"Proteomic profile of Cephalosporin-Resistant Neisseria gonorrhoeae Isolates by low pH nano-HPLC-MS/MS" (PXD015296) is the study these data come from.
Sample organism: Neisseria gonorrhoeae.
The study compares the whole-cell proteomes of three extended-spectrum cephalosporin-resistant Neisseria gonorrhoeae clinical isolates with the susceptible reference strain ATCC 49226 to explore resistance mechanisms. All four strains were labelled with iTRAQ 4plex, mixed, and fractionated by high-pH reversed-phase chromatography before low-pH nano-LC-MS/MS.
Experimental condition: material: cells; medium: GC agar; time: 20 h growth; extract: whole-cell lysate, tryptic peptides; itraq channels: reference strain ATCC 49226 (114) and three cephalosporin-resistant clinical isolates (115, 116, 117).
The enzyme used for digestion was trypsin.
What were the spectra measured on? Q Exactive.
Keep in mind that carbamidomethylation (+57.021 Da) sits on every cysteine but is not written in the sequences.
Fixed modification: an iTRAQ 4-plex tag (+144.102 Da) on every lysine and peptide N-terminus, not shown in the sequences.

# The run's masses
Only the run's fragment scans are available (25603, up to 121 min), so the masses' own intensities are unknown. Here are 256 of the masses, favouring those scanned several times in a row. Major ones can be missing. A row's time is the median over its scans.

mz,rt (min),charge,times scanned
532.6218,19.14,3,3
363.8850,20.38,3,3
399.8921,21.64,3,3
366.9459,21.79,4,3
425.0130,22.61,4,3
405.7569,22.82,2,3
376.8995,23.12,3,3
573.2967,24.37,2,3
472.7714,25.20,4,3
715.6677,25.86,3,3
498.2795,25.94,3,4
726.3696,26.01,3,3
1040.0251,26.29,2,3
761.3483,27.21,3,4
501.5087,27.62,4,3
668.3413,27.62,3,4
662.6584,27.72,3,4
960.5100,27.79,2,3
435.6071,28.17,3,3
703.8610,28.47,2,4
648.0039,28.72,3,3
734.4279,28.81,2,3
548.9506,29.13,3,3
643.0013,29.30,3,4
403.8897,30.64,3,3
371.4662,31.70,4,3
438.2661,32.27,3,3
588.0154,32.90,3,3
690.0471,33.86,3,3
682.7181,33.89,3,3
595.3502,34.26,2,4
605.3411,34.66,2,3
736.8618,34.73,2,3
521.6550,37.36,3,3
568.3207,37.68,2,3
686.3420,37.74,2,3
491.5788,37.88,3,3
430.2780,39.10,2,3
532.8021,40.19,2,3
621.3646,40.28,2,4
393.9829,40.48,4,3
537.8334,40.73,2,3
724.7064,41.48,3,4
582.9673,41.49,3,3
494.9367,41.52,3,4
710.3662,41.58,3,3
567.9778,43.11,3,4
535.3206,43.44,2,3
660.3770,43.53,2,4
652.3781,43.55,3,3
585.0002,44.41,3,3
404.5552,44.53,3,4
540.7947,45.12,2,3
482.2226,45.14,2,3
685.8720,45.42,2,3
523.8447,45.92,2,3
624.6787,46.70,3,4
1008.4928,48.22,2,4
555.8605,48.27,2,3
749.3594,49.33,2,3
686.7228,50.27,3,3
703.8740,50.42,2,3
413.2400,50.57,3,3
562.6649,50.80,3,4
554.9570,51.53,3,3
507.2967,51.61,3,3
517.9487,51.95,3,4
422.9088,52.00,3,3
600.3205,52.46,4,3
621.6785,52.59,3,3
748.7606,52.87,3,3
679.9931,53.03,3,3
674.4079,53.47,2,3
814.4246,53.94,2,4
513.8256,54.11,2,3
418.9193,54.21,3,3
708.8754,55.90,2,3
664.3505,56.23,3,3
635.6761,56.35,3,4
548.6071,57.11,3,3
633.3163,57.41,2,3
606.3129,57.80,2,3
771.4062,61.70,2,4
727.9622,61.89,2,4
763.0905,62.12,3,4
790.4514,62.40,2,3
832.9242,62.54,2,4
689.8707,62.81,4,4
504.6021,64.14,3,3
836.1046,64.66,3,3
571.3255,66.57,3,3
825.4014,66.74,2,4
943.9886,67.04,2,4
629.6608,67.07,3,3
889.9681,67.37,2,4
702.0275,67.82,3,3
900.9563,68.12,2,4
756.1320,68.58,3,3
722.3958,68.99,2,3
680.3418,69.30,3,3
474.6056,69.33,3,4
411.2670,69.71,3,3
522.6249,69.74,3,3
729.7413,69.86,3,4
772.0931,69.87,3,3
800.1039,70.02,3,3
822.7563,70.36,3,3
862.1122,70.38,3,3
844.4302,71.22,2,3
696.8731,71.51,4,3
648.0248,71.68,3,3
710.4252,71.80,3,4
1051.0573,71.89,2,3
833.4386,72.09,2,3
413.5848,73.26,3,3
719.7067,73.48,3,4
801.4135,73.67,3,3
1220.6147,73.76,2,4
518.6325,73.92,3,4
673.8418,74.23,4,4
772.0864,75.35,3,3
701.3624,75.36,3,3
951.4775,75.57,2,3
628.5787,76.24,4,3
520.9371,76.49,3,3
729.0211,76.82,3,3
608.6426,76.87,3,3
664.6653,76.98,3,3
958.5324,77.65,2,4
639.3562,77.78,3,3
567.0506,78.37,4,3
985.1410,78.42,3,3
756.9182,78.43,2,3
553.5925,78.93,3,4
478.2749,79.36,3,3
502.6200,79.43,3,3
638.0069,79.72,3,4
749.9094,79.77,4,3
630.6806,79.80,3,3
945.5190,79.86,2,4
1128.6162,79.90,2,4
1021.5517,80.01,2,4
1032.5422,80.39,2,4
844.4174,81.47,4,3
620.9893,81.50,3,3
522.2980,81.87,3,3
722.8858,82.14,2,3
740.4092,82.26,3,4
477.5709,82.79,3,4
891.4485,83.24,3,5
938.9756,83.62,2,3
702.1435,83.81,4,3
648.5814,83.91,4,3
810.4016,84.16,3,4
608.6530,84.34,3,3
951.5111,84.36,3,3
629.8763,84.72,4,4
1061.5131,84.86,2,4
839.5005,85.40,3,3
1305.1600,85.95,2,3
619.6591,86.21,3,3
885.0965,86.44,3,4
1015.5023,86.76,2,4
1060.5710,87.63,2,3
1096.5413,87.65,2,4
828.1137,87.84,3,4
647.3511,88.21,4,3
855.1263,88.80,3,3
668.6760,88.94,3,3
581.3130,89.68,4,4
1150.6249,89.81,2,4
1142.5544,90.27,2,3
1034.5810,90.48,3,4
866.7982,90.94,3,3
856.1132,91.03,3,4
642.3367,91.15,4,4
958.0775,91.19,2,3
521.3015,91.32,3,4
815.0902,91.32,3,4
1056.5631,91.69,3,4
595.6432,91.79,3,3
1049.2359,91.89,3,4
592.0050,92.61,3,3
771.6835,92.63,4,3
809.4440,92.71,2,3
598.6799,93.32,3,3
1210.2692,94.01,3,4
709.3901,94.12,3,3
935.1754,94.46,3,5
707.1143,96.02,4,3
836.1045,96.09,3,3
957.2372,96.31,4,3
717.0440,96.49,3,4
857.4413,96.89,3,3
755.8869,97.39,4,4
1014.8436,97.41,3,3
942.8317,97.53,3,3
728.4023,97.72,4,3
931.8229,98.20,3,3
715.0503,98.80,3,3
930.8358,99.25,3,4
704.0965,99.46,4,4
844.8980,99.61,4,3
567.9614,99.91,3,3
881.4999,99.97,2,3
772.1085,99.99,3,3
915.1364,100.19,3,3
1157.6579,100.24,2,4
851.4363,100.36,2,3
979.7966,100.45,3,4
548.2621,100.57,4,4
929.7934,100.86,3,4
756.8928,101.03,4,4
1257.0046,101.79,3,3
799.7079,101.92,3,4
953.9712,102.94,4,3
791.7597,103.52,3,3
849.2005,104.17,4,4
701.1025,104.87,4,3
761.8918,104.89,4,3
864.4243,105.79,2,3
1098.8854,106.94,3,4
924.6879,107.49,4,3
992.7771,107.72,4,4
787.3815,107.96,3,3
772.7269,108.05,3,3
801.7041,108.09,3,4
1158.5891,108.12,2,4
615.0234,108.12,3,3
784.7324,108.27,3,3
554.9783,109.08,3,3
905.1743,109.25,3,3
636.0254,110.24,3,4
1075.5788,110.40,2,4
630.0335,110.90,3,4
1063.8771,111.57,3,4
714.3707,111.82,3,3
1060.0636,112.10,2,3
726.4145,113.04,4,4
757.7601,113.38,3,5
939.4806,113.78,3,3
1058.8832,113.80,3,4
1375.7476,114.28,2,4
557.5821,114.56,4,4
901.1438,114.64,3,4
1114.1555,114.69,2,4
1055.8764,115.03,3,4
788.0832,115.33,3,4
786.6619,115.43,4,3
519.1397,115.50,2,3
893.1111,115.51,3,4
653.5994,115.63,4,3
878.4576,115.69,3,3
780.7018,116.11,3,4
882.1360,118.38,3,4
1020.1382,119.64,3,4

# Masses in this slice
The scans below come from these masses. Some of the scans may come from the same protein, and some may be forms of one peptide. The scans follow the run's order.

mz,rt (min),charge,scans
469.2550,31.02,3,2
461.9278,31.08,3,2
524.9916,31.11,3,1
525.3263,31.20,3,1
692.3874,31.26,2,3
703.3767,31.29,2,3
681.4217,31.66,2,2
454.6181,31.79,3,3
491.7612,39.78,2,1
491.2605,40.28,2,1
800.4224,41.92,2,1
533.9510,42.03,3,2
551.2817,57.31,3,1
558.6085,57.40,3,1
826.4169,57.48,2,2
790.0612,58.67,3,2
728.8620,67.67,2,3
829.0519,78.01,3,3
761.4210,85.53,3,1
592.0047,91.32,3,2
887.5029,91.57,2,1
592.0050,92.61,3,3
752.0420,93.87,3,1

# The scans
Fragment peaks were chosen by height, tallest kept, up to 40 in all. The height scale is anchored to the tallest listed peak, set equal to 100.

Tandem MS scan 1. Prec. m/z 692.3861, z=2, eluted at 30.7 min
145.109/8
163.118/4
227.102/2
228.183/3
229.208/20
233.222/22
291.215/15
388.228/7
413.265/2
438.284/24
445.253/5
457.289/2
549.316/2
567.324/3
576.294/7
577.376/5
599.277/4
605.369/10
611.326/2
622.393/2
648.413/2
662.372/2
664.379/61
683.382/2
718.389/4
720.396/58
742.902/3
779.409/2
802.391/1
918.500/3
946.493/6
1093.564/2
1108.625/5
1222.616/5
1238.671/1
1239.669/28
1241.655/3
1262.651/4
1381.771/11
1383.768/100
Best candidate: MGKDPEFK (confidence 0.99)
Source protein: Amino-acid transport protein (E8M63_02985, A0A1D3EW88)
Peak annotations: tag ion 145.11, int. PE 227.10, y1 291.22, y2 438.28, int. GKD 445.25, y3-H2O 549.32, y3 567.32, a3 577.38, b3 605.37, y4 664.38, precursor-H2O++ 683.38, b4 720.40, y5 779.41, a6 918.50, b6 946.49, b7 1093.56, y7 1108.63, precursor 1383.77

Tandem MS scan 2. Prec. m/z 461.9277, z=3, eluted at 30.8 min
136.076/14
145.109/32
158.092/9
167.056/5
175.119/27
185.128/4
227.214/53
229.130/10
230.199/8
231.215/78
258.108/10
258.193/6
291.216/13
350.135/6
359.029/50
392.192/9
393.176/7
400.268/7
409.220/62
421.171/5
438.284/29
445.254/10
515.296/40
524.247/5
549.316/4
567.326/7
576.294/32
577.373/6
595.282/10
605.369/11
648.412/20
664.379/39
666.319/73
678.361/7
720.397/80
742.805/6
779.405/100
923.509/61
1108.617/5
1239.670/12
Same neutral mass as scan 1, at another charge and at about the same time. Shared peaks include scan 1's b3, b4, y1, y2, y3, y4, y5 and y7.
Best candidate: MGKDPEFK (confidence 0.99)
Source protein: Amino-acid transport protein (E8M63_02985, A0A1D3EW88)
Peak annotations: tag ion 145.11, y1 291.22, y2 438.28, int. GKD 445.25, y3-H2O 549.32, y3 567.33, a3 577.37, b3 605.37, y4 664.38, b4 720.40, y5 779.41, y7 1108.62
Another precursor seems to contribute: IAADYAR, charge 2, m/z 462.26; its peaks: y1 175.12, b3 400.27, y3 409.22, b4 515.30, y4 524.25, y5 595.28, y6 666.32, b5 678.36

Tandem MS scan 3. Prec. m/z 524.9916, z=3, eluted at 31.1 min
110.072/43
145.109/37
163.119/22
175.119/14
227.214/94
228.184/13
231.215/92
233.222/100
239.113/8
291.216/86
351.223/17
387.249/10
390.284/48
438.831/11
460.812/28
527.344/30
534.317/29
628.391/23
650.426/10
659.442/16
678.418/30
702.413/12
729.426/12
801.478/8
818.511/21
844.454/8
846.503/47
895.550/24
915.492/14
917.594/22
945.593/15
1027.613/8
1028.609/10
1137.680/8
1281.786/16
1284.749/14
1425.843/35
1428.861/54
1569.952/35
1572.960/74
Best candidate: FGGKPAVTHVK (confidence 0.99)
Source protein: Pseudouridine synthase (rluD, A0A1D3GVI1)
Peak annotations: immonium H 110.07, tag ion 145.11, y1 291.22, int. GGK 387.25, y2 390.28, y3 527.34, y4 628.39, a4 650.43, b4 678.42, a6 818.51, b6 846.50, y7 895.55, b8-H2O 1028.61, y10 1281.79, precursor 1572.96

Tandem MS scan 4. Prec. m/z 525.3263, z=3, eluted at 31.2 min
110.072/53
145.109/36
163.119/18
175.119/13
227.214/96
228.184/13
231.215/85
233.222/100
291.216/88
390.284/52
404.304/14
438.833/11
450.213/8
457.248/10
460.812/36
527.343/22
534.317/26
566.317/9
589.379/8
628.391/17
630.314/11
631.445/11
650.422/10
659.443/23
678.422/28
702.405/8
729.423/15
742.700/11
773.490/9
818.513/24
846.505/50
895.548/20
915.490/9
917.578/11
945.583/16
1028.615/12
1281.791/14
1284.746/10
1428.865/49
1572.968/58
Best candidate: FGGKPAVTHVK picked at isotope +1 (confidence 0.99)
Source protein: Pseudouridine synthase (rluD, A0A1D3GVI1)
Peak annotations: immonium H 110.07, tag ion 145.11, y1 291.22, y2 390.28, y3 527.34, y4 628.39, a4 650.42, b4 678.42, a6 818.51, b6 846.51, y7 895.55, a7 917.58, b7 945.58, b8-H2O 1028.62, y10 1281.79, precursor 1572.97

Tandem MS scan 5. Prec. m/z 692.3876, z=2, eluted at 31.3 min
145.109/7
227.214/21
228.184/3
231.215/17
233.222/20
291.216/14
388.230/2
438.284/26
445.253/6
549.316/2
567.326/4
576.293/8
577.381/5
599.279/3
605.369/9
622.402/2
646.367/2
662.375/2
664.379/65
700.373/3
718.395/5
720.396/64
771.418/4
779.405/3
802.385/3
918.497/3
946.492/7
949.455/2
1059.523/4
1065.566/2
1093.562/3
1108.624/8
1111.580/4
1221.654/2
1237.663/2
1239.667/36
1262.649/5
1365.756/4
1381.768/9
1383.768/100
The same neutral mass as scan 2, in a different charge state and at about the same time. The peaks in common include scan 2's b3, b4, y1, y2, y3, y4, y5 and y7.
Best candidate: MGKDPEFK (confidence 0.99)
Source protein: Amino-acid transport protein (E8M63_02985, A0A1D3EW88)
Peak annotations: tag ion 145.11, y1 291.22, int. KD 388.23, y2 438.28, int. GKD 445.25, y3-H2O 549.32, y3 567.33, b3 605.37, y4-H2O 646.37, y4 664.38, b4 720.40, y5 779.41, a6 918.50, b6 946.49, a7 1065.57, b7 1093.56, y7 1108.62, precursor 1383.77

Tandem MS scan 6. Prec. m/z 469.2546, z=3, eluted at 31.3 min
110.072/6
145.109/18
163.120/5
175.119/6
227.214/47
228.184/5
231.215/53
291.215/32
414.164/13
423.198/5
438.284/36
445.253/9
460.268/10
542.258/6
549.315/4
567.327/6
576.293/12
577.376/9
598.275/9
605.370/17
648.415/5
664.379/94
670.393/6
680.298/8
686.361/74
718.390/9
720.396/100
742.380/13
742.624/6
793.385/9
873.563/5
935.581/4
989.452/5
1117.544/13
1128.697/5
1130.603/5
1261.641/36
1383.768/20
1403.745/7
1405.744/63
Against scan 2, the neutral mass is about 21.98 Da heavier. The peaks in common include scan 2's b3, y1, y2, y3 and y4. Shifted by that mass: scan 2's b4 to 742.38, y7 to 1130.60.
Best candidate: MGKDPEFK, carrying a sodium ion in place of a proton (+21.982 Da) at an undetermined site (confidence 0.90)
Source protein: Amino-acid transport protein (E8M63_02985, A0A1D3EW88)
Peak annotations: tag ion 145.11, y1 291.22, y2 438.28, y3-H2O 549.32, y3 567.33, a3 577.38, b3 605.37, y4 664.38, b4 742.38, y7 1130.60, precursor 1405.74

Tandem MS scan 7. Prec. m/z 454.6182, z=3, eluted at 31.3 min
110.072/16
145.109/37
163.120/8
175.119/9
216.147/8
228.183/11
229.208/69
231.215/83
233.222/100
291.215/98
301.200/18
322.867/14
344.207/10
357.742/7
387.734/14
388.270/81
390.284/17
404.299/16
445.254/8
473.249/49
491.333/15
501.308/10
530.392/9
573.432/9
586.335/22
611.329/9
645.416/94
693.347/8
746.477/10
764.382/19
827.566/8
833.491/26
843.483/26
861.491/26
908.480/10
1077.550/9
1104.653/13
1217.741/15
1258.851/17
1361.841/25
Best candidate: IKDESLPK (confidence 0.99)
Source protein: Cytosine-specific methyltransferase (banIM, A0A1D3I7B7)
Peak annotations: tag ion 145.11, y1 291.22, b4++ 387.73, y2 388.27, b2 530.39, b3 645.42, b5-H2O 843.48, b5 861.49, y7 1104.65, precursor 1361.84

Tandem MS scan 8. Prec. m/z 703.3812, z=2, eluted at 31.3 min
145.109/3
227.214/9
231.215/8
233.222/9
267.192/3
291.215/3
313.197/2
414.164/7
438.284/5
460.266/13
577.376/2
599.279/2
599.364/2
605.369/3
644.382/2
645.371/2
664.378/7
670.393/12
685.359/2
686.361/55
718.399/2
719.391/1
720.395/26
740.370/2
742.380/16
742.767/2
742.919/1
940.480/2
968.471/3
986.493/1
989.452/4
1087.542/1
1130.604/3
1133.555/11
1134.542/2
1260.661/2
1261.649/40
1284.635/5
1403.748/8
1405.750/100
The same neutral mass as scan 6, in a different charge state and at about the same time. A modification may sit on another residue here, which would move the fragments between the two sites. Shared peaks include scan 6's b3, y1, y2 and y7.
Best candidate: MGKDPEFK and a sodium ion in place of a proton (+21.982 Da), position not fixed by the fragments (confidence 0.90)
Source protein: Amino-acid transport protein (E8M63_02985, A0A1D3EW88)
Peak annotations: tag ion 145.11, y1 291.22, y2 438.28, a3 577.38, b3 605.37, y4 686.36, b4 720.40, a6 940.48, b6 968.47, y7 1130.60, precursor 1405.75

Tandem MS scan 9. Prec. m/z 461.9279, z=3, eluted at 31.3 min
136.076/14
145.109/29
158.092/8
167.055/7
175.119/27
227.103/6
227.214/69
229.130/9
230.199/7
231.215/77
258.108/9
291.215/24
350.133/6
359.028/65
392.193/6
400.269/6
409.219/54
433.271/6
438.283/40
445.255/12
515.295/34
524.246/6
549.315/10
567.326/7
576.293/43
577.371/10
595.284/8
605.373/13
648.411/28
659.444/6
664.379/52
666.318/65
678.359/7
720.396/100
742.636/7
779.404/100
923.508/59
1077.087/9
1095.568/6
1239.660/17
Same precursor as scan 2. The peaks in common include scan 2's b3, b4, y1, y2, y3, y4 and y5.
Best candidate: MGKDPEFK (confidence 0.99)
Source protein: Amino-acid transport protein (E8M63_02985, A0A1D3EW88)
Peak annotations: tag ion 145.11, y1 291.22, y2 438.28, int. GKD 445.26, y3-H2O 549.32, y3 567.33, a3 577.37, b3 605.37, y4 664.38, b4 720.40, y5 779.40

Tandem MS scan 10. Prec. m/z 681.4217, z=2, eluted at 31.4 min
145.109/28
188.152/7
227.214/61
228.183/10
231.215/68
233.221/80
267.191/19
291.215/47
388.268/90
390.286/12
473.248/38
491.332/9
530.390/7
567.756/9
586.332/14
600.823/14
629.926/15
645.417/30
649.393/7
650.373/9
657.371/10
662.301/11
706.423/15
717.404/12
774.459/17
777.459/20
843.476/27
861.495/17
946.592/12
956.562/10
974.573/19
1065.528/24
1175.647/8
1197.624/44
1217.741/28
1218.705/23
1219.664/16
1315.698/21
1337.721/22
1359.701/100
Same neutral mass as scan 7, at another charge and at about the same time. The peaks in common include that scan's b2, b3, b5, y1 and y2.
Best candidate: IKDESLPK (confidence 0.99)
Source protein: Cytosine-specific methyltransferase (banIM, A0A1D3I7B7)
Peak annotations: tag ion 145.11, y1 291.22, y2 388.27, b2 530.39, b3 645.42, b4 774.46, b5-H2O 843.48, b5 861.50, b6-H2O 956.56, b6 974.57

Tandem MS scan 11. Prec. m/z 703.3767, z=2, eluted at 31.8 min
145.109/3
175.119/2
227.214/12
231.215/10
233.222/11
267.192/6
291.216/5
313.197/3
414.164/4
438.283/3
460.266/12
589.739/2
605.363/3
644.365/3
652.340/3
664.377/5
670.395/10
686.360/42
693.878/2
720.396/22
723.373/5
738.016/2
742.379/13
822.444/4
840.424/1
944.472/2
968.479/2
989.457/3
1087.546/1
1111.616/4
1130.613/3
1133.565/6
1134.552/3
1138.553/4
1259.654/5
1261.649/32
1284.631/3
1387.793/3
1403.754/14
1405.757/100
Same neutral mass as scan 6, at another charge. A modification may sit on another residue here, which would move the fragments between the two sites. Recurring here: that scan's b3, y1, y2 and y7.
Best candidate: MGKDPEFK plus a sodium ion in place of a proton (+21.982 Da), site not determined (confidence 0.90)
Source protein: Amino-acid transport protein (E8M63_02985, A0A1D3EW88)
Peak annotations: tag ion 145.11, y1 291.22, y2 438.28, b3 605.36, y4 686.36, b4 720.40, b6 968.48, y7 1130.61, precursor 1405.76

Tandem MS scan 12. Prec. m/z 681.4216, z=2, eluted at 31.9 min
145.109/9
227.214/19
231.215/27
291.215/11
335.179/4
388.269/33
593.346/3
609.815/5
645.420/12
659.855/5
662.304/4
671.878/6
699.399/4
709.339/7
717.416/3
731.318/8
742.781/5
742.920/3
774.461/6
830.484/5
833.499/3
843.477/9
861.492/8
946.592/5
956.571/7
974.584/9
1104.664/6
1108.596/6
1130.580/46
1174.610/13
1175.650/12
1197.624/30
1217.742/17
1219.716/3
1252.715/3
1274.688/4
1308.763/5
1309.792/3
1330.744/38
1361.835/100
The same precursor as scan 10. The peaks in common include scan 10's b3, b4, b5, b6, y1 and y2.
Best candidate: IKDESLPK (confidence 0.99)
Source protein: Cytosine-specific methyltransferase (banIM, A0A1D3I7B7)
Peak annotations: tag ion 145.11, y1 291.22, y2 388.27, b3 645.42, b4 774.46, a5 833.50, b5-H2O 843.48, b5 861.49, b6-H2O 956.57, b6 974.58, y7 1104.66, precursor 1361.84

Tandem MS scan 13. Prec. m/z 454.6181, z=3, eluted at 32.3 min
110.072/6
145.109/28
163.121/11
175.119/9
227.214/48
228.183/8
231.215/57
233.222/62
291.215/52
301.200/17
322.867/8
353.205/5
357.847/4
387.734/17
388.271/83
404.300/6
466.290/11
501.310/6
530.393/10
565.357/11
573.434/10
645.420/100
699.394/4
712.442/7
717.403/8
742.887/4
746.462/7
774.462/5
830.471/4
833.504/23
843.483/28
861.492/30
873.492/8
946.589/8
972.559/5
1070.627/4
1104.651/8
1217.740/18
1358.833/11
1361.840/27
The same precursor as scan 7. Recurring here: scan 7's b2, b3, b4++, b5, y1, y2 and y7.
Best candidate: IKDESLPK (confidence 0.99)
Source protein: Cytosine-specific methyltransferase (banIM, A0A1D3I7B7)
Peak annotations: tag ion 145.11, y1 291.22, b4++ 387.73, y2 388.27, b2 530.39, b3 645.42, a4 746.46, b4 774.46, a5 833.50, b5-H2O 843.48, b5 861.49, y7 1104.65, precursor 1361.84

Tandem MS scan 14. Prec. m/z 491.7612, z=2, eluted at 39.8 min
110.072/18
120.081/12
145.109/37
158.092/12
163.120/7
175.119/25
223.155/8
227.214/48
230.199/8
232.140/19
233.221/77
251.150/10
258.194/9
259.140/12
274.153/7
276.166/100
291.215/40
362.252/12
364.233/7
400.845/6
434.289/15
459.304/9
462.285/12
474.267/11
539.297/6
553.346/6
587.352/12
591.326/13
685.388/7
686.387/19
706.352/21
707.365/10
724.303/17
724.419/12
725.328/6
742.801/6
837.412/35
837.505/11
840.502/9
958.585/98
Best candidate: LGFEDTR picked at isotope +1 (confidence 0.98)
Source protein: Cytosine-specific methyltransferase (banIM, A0A1D3I7B7) (or a close relative)
Peak annotations: immonium F 120.08, tag ion 145.11, y1-NH3 158.09, y1 175.12, a1 230.20, b1 258.19, y2-NH3 259.14, y2 276.17, a3 434.29, b3 462.29, b4 591.33, b5 706.35

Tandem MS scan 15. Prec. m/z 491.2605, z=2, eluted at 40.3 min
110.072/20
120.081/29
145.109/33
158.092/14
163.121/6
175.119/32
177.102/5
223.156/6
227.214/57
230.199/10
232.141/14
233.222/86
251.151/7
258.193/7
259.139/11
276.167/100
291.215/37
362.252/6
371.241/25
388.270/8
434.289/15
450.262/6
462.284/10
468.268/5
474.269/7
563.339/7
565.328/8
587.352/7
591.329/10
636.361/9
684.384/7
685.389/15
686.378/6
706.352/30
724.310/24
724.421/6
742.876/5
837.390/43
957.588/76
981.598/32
Best candidate: LGFEDTR (confidence 0.99)
Source protein: Cytosine-specific methyltransferase (banIM, A0A1D3I7B7) (or a close relative)
Peak annotations: immonium F 120.08, tag ion 145.11, y1-NH3 158.09, y1 175.12, a1 230.20, b1 258.19, y2-NH3 259.14, y2 276.17, a3 434.29, b3 462.28, b4 591.33, b5 706.35

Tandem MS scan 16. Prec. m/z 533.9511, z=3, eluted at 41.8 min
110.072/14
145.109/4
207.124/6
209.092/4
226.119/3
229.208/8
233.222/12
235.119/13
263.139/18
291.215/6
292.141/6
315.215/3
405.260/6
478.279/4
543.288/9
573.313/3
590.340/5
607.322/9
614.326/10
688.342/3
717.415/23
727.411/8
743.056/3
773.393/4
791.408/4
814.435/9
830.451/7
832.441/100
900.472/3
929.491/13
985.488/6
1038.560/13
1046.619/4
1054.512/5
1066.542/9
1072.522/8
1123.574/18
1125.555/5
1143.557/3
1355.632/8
Best candidate: KQGDDPHGITPF (confidence 0.99)
Source protein: Amino-acid transport protein (E8M63_02985, A0A1D3EW88)
Peak annotations: immonium H 110.07, tag ion 145.11, int. PH-CO 207.12, int. PH 235.12, y2 263.14, int. PHG 292.14, b4 717.42, b5-H2O 814.44, b5 832.44, b6 929.49, b8 1123.57

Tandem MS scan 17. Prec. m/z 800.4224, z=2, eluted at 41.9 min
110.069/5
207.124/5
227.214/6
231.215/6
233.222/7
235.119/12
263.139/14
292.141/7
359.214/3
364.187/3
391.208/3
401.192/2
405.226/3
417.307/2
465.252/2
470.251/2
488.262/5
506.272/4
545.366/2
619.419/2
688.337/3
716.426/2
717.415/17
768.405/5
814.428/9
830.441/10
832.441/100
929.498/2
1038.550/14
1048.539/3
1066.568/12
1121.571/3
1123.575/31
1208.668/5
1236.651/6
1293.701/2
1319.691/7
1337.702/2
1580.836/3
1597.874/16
Same neutral mass as scan 16, in a different charge state and at about the same time. Recurring here: scan 16's b4, b5, b6, b8 and y2.
Best candidate: KQGDDPHGITPF (confidence 0.99)
Source protein: Amino-acid transport protein (E8M63_02985, A0A1D3EW88)
Peak annotations: immonium H 110.07, int. PH-CO 207.12, int. PH 235.12, y2 263.14, int. PHG 292.14, y3 364.19, int. PHGI 405.23, b1 417.31, b6++ 465.25, int. PHGIT 506.27, b2 545.37, b4 717.42, y7 768.41, b5-H2O 814.43, b5 832.44, b6 929.50, b7-H2O 1048.54, b8 1123.58, a9 1208.67, b9 1236.65, b10-H2O 1319.69, b10 1337.70

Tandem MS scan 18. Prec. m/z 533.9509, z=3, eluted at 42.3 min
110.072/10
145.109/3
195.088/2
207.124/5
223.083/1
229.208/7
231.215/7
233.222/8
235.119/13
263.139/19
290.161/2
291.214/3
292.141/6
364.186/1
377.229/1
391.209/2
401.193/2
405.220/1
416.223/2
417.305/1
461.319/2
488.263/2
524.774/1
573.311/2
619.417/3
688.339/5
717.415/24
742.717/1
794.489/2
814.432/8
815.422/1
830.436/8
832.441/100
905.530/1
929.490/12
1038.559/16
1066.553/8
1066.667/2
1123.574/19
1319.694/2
Same precursor as scan 16. Recurring here: scan 16's b4, b5, b6, b8 and y2.
Best candidate: KQGDDPHGITPF (confidence 0.99)
Source protein: Amino-acid transport protein (E8M63_02985, A0A1D3EW88)
Peak annotations: immonium H 110.07, tag ion 145.11, int. HG 195.09, int. PH-CO 207.12, int. PH 235.12, y2 263.14, int. PHG 292.14, y3 364.19, b1 417.31, b7-H2O++ 524.77, b4 717.42, b5-H2O 814.43, b5-NH3 815.42, b5 832.44, b6 929.49, a7 1038.56, b7 1066.55, b8 1123.57, b10-H2O 1319.69

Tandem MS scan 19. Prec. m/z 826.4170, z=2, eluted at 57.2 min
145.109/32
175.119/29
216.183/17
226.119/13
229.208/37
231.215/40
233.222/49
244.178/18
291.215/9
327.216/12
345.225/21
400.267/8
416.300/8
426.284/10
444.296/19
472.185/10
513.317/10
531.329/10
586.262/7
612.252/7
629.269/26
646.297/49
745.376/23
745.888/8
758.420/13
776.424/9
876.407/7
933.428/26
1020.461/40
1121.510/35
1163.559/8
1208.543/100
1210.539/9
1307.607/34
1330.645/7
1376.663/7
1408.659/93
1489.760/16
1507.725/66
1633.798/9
Best candidate: VTVSTSGMVPQMDR (confidence 0.99)
Source protein: Dual-specificity RNA methyltransferase RlmN (rlmN, Q5F911)
Peak annotations: tag ion 145.11, y1 175.12, a1 216.18, int. PQ 226.12, b1 244.18, b2-H2O 327.22, b2 345.23, a3 416.30, b3-H2O 426.28, b3 444.30, int. PQMD 472.19, b4-H2O 513.32, b4 531.33, y5-NH3 629.27, y5 646.30, b7-H2O 758.42, b7 776.42, y7 876.41, y8 933.43, y9 1020.46, y10 1121.51, y11 1208.54, y12 1307.61, y13 1408.66

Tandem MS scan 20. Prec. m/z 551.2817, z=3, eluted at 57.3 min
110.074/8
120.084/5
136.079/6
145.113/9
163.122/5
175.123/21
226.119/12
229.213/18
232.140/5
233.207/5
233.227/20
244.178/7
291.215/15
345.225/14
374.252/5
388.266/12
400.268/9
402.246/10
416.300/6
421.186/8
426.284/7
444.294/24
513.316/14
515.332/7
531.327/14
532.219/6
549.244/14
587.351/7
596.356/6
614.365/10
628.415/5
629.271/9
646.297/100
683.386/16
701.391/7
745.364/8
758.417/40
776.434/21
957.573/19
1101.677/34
The same neutral mass as scan 19, in a different charge state and at about the same time. The peaks in common include that scan's b1, b2, b3, b4, b7 and y5.
Best candidate: VTVSTSGMVPQMDR (confidence 0.99)
Source protein: Dual-specificity RNA methyltransferase RlmN (rlmN, Q5F911)
Peak annotations: int. PQ 226.12, b1 244.18, b2 345.23, a3 416.30, y3 421.19, b3-H2O 426.28, b3 444.29, b4-H2O 513.32, b4 531.33, y4-NH3 532.22, y4 549.24, b5-H2O 614.37, y5-NH3 629.27, y5 646.30, b6-H2O 701.39, y6 745.36, b7-H2O 758.42, b7 776.43

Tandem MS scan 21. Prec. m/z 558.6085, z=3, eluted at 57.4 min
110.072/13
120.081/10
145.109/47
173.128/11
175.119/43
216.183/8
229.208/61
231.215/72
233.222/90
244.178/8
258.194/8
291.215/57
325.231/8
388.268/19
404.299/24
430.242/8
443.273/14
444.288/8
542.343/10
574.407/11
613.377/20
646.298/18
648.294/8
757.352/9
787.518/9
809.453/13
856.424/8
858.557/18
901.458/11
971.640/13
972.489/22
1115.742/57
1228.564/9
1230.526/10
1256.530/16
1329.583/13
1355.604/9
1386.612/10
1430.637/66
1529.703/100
Best candidate: not identified

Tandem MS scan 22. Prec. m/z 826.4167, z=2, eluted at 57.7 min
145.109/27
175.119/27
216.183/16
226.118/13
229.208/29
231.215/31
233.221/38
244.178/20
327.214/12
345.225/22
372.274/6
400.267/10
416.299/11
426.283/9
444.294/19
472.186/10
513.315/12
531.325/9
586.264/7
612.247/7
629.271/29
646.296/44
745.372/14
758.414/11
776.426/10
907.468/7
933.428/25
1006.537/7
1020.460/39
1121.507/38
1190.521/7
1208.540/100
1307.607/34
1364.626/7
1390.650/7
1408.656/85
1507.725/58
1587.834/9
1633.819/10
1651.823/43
Same precursor as scan 19. Recurring here: that scan's y1, y5, y8, y9, y10, y11, y12 and y13.
Best candidate: VTVSTSGMVPQMDR (confidence 0.99)
Source protein: Dual-specificity RNA methyltransferase RlmN (rlmN, Q5F911)
Peak annotations: tag ion 145.11, y1 175.12, a1 216.18, int. PQ 226.12, b1 244.18, b2-H2O 327.21, b2 345.23, a3 416.30, b3-H2O 426.28, b3 444.29, int. PQMD 472.19, b4-H2O 513.32, b4 531.33, y5-NH3 629.27, y5 646.30, y6 745.37, b7-H2O 758.41, b7 776.43, b8 907.47, y8 933.43, b9 1006.54, y9 1020.46, y10 1121.51, y11-H2O 1190.52, y11 1208.54, y12 1307.61, y13-H2O 1390.65, y13 1408.66, precursor 1651.82

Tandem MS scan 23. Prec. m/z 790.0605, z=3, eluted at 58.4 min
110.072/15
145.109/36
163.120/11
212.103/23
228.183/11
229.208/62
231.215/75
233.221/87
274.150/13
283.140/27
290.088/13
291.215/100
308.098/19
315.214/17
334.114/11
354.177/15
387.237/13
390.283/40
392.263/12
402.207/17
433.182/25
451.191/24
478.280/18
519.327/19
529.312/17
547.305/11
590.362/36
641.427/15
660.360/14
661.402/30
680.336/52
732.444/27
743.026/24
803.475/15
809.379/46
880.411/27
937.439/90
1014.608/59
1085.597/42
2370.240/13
Best candidate: GLYSN[Deamidated]EAGMGSAPNAAAAAEVK (confidence 0.99)
Source protein: Amino-acid transport protein (E8M63_02985, A0A1D3EW88)
Peak annotations: tag ion 145.11, int. PN 212.10, int. APN 283.14, y1 291.22, b2 315.21, int. APNA 354.18, y2 390.28, b3 478.28, y3 519.33, b4-H2O 547.31, y4 590.36, y5 661.40, b5 680.34, y6 732.44, y7 803.48, b6 809.38, b7 880.41, b8 937.44, y10 1085.60

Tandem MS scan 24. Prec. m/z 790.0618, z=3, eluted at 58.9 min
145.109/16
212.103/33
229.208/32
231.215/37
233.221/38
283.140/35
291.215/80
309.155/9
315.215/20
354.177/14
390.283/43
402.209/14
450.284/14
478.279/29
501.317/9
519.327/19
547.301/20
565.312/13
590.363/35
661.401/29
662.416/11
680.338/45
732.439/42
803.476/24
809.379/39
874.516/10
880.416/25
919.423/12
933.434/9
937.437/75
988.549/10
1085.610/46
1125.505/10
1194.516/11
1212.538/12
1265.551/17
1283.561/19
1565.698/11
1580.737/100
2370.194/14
The same precursor as scan 23. Shared peaks include that scan's y1, y2, y3, y4, y5, y6, y7 and y10.
Best candidate: GLYSN[Deamidated]EAGMGSAPNAAAAAEVK (confidence 0.99)
Source protein: Amino-acid transport protein (E8M63_02985, A0A1D3EW88)
Peak annotations: tag ion 145.11, int. PN 212.10, int. APN 283.14, y1 291.22, b2 315.22, int. APNA 354.18, y2 390.28, a3 450.28, b3 478.28, y3-H2O 501.32, y3 519.33, b4-H2O 547.30, b4 565.31, y4 590.36, y5 661.40, b5 680.34, y6 732.44, y7 803.48, b6 809.38, y8 874.52, b7 880.42, b8-H2O 919.42, b8 937.44, y9 988.55, y10 1085.61, b10 1125.51, b11-H2O 1194.52, b11 1212.54, b12-H2O 1265.55, b12 1283.56, b15 1565.70

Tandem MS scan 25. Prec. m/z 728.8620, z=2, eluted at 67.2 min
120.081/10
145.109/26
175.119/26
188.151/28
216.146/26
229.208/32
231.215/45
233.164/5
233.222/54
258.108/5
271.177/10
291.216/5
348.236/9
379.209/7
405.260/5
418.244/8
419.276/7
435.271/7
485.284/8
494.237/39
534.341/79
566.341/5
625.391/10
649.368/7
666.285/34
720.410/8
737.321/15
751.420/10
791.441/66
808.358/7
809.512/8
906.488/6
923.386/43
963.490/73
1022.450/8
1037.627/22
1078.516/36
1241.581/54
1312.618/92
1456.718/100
Best candidate: AYELNTM[Oxidation]DALR (confidence 0.25)
Source protein: TraC (traC_2, A0AB74EB39), if the peptide is right
Peak annotations: tag ion 145.11, y1 175.12, a1 188.15, b1 216.15, y2-NH3 271.18, b2 379.21, y9 1078.52, y10 1241.58, precursor 1456.72

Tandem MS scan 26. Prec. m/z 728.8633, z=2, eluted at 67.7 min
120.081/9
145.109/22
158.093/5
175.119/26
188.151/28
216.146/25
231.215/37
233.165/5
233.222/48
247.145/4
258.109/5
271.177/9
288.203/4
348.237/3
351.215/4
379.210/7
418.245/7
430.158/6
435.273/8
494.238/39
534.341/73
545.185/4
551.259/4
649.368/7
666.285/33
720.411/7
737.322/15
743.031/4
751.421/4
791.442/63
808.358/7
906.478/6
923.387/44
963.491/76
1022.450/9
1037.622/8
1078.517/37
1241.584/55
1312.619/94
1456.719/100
Best candidate: AYELNTM[Oxidation]DALR (confidence 0.50)
Source protein: TraC (traC_2, A0AB74EB39), if the peptide is right
Peak annotations: tag ion 145.11, y1-NH3 158.09, y1 175.12, a1 188.15, b1 216.15, y2-NH3 271.18, y2 288.20, a2 351.22, b2 379.21, y9 1078.52, y10 1241.58, precursor 1456.72

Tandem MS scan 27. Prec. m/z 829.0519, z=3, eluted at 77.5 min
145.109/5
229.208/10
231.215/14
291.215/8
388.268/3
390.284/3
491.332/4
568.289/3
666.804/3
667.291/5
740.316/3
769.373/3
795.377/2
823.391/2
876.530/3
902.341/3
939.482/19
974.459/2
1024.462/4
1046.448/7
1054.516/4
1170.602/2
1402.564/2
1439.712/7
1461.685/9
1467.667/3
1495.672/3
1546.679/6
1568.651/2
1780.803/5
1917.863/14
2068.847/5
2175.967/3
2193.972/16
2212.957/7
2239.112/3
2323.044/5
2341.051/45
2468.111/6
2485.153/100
Best candidate: none found

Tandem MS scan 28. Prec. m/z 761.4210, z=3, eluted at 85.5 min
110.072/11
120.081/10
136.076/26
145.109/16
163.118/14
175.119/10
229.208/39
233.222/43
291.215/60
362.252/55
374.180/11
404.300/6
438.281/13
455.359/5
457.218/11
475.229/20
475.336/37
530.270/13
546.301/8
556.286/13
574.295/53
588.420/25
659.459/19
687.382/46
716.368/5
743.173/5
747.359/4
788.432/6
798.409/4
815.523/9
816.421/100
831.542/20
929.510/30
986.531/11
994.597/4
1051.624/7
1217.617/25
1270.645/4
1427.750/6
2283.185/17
Best candidate: NDTVLEIGTGSGYATALLAK (confidence 0.99)
Source protein: Protein-L-isoaspartate O-methyltransferase (pcm, A0A1D3IYS3)
Peak annotations: immonium Y 136.08, tag ion 145.11, y1 291.22, y2 362.25, b2 374.18, b3-H2O 457.22, b3 475.23, y3 475.34, a4 546.30, b4-H2O 556.29, b4 574.30, y4 588.42, y5 659.46, b5 687.38, a6 788.43, b6-H2O 798.41, b6 816.42, y7 831.54, b7 929.51, b8 986.53, y8 994.60, y9 1051.62, b12-H2O 1270.65

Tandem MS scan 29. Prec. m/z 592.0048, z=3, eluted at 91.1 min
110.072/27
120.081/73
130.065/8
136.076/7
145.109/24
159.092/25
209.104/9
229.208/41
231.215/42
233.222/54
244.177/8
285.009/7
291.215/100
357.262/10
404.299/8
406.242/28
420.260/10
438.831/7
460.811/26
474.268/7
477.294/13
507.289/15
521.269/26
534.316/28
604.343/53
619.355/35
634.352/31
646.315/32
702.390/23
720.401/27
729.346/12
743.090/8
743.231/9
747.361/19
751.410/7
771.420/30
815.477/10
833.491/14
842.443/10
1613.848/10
Best candidate: VLFDTLVAHLDDK (confidence 0.99)
Source protein: Protein-L-isoaspartate O-methyltransferase (pcm, A0A1D3IYS3)
Peak annotations: immonium H 110.07, immonium F 120.08, tag ion 145.11, int. AH 209.10, b1 244.18, y1 291.22, b2 357.26, y2 406.24, y3 521.27, b4 619.36, y4 634.35, b5-H2O 702.39, b5 720.40, y5 771.42, b6-H2O 815.48, b6 833.49, y6 842.44

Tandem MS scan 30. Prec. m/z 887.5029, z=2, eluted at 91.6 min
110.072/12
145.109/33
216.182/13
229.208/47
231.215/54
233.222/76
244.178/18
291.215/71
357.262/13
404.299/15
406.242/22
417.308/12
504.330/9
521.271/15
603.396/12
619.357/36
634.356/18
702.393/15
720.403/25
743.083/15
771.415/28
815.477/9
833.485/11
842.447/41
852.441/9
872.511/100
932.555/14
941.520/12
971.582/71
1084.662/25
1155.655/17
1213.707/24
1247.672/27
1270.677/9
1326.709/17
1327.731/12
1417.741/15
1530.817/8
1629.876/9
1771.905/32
The same neutral mass as scan 29, at another charge. Shared peaks include that scan's b5, b6, y1, y2, y3, y4, y5 and y6.
Best candidate: VLFDTLVAHLDDK (confidence 0.99)
Source protein: Protein-L-isoaspartate O-methyltransferase (pcm, A0A1D3IYS3)
Peak annotations: immonium H 110.07, tag ion 145.11, a1 216.18, b1 244.18, y1 291.22, b2 357.26, y2 406.24, b3 504.33, y3 521.27, b4 619.36, y4 634.36, b5-H2O 702.39, b5 720.40, y5 771.42, b6-H2O 815.48, b6 833.49, y6 842.45, b7 932.56, y7 941.52, y9 1155.66, y10 1270.68, y11 1417.74, y12 1530.82

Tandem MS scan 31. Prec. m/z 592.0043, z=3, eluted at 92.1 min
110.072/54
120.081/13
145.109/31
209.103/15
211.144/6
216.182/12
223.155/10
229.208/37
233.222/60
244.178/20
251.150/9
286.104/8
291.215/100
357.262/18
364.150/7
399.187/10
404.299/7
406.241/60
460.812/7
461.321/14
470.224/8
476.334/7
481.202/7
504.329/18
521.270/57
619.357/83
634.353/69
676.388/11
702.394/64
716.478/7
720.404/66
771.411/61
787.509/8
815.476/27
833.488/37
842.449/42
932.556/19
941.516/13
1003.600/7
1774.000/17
The same neutral mass as scan 30, at another charge. Shared peaks include that scan's b7, y1, y2, y3, y4, y5, y6 and y7.
Best candidate: VLFDTLVAHLDDK (confidence 0.99)
Source protein: Protein-L-isoaspartate O-methyltransferase (pcm, A0A1D3IYS3)
Peak annotations: immonium H 110.07, immonium F 120.08, tag ion 145.11, int. AH 209.10, a1 216.18, int. HL-CO 223.16, b1 244.18, int. HL 251.15, y1 291.22, b2 357.26, int. FDT 364.15, y2 406.24, a3 476.33, int. HLDD 481.20, b3 504.33, y3 521.27, b4 619.36, y4 634.35, b5-H2O 702.39, b5 720.40, y5 771.41, b6-H2O 815.48, b6 833.49, y6 842.45, b7 932.56, y7 941.52, b8 1003.60, precursor 1774.00

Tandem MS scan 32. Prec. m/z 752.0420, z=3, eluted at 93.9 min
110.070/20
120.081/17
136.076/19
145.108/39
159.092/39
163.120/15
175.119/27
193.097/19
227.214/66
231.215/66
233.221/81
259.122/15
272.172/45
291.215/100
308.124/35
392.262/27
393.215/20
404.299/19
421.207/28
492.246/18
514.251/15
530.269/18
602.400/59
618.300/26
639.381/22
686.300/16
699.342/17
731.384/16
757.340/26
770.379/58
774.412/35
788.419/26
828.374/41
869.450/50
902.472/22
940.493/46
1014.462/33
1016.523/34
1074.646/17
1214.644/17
Best candidate: WASEIGIDWMDGM[Oxidation]PLTK (confidence 0.45); or WASEIGIDWM[Oxidation]DGMPLTK (confidence 0.45)
The fragments leave the site open.
Source protein: Cytosine-specific methyltransferase (banIM, A0A1D3I7B7)
Peak annotations, assuming the first: tag ion 145.11, immonium W 159.09, y1 291.22, y2 392.26, y4 602.40, b4 618.30, b5 731.38, b8 1016.52

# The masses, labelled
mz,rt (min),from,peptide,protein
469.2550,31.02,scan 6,"MGKDPEFK and a sodium ion in place of a proton (+21.982 Da), position not fixed by the fragments",Amino-acid transport protein (A0A1D3EW88)
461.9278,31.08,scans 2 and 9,MGKDPEFK,Amino-acid transport protein (A0A1D3EW88)
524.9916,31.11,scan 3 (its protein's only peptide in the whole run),FGGKPAVTHVK,rluD (rests on one peptide)
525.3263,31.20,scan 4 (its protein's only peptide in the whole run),FGGKPAVTHVK picked at isotope +1,rluD (rests on one peptide)
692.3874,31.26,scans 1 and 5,MGKDPEFK,Amino-acid transport protein (A0A1D3EW88)
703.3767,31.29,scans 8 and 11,"MGKDPEFK, carrying a sodium ion in place of a proton (+21.982 Da) at an undetermined site",Amino-acid transport protein (A0A1D3EW88)
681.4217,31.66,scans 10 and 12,IKDESLPK,banIM
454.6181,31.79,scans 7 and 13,IKDESLPK,banIM
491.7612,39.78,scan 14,LGFEDTR picked at isotope +1,banIM (or a close relative)
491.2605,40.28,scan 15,LGFEDTR,banIM (or a close relative)
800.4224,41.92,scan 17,KQGDDPHGITPF,Amino-acid transport protein (A0A1D3EW88)
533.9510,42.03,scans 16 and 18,KQGDDPHGITPF,Amino-acid transport protein (A0A1D3EW88)
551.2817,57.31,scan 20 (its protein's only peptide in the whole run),VTVSTSGMVPQMDR,rlmN (rests on one peptide)
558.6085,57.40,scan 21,unassigned,-
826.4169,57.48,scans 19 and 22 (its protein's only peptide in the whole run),VTVSTSGMVPQMDR,rlmN (rests on one peptide)
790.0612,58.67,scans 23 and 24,GLYSN[Deamidated]EAGMGSAPNAAAAAEVK,Amino-acid transport protein (A0A1D3EW88)
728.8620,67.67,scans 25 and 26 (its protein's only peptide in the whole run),AYELNTM[Oxidation]DALR (uncertain),"TraC (A0AB74EB39), if the peptide is right (rests on one peptide)"
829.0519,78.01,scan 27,unassigned,-
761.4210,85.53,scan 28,NDTVLEIGTGSGYATALLAK,pcm
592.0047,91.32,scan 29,VLFDTLVAHLDDK,pcm
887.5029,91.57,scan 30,VLFDTLVAHLDDK,pcm
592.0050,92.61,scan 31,VLFDTLVAHLDDK,pcm
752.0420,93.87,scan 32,WASEIGIDWMDGM[Oxidation]PLTK (site uncertain),banIM

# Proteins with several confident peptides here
- Scans 1, 2, 5, 6, 8, 9, 11, 16, 17, 18, 23 and 24: 3 peptides of Amino-acid transport protein (E8M63_02985, A0A1D3EW88). These scans cover residues 59-70, 277-298 and 452-459 of its 475 residues.
- Scans 7, 10, 12, 13, 14, 15 and 32: 3 peptides of Cytosine-specific methyltransferase (banIM, A0A1D3I7B7). These scans cover residues 90-96, 268-284 and 323-330 of its 423 residues. 1 of the peptides could also come from a close relative.
- Scans 28, 29, 30 and 31: 2 peptides of Protein-L-isoaspartate O-methyltransferase (pcm, A0A1D3IYS3). These scans cover residues 78-97 and 196-208 of its 218 residues.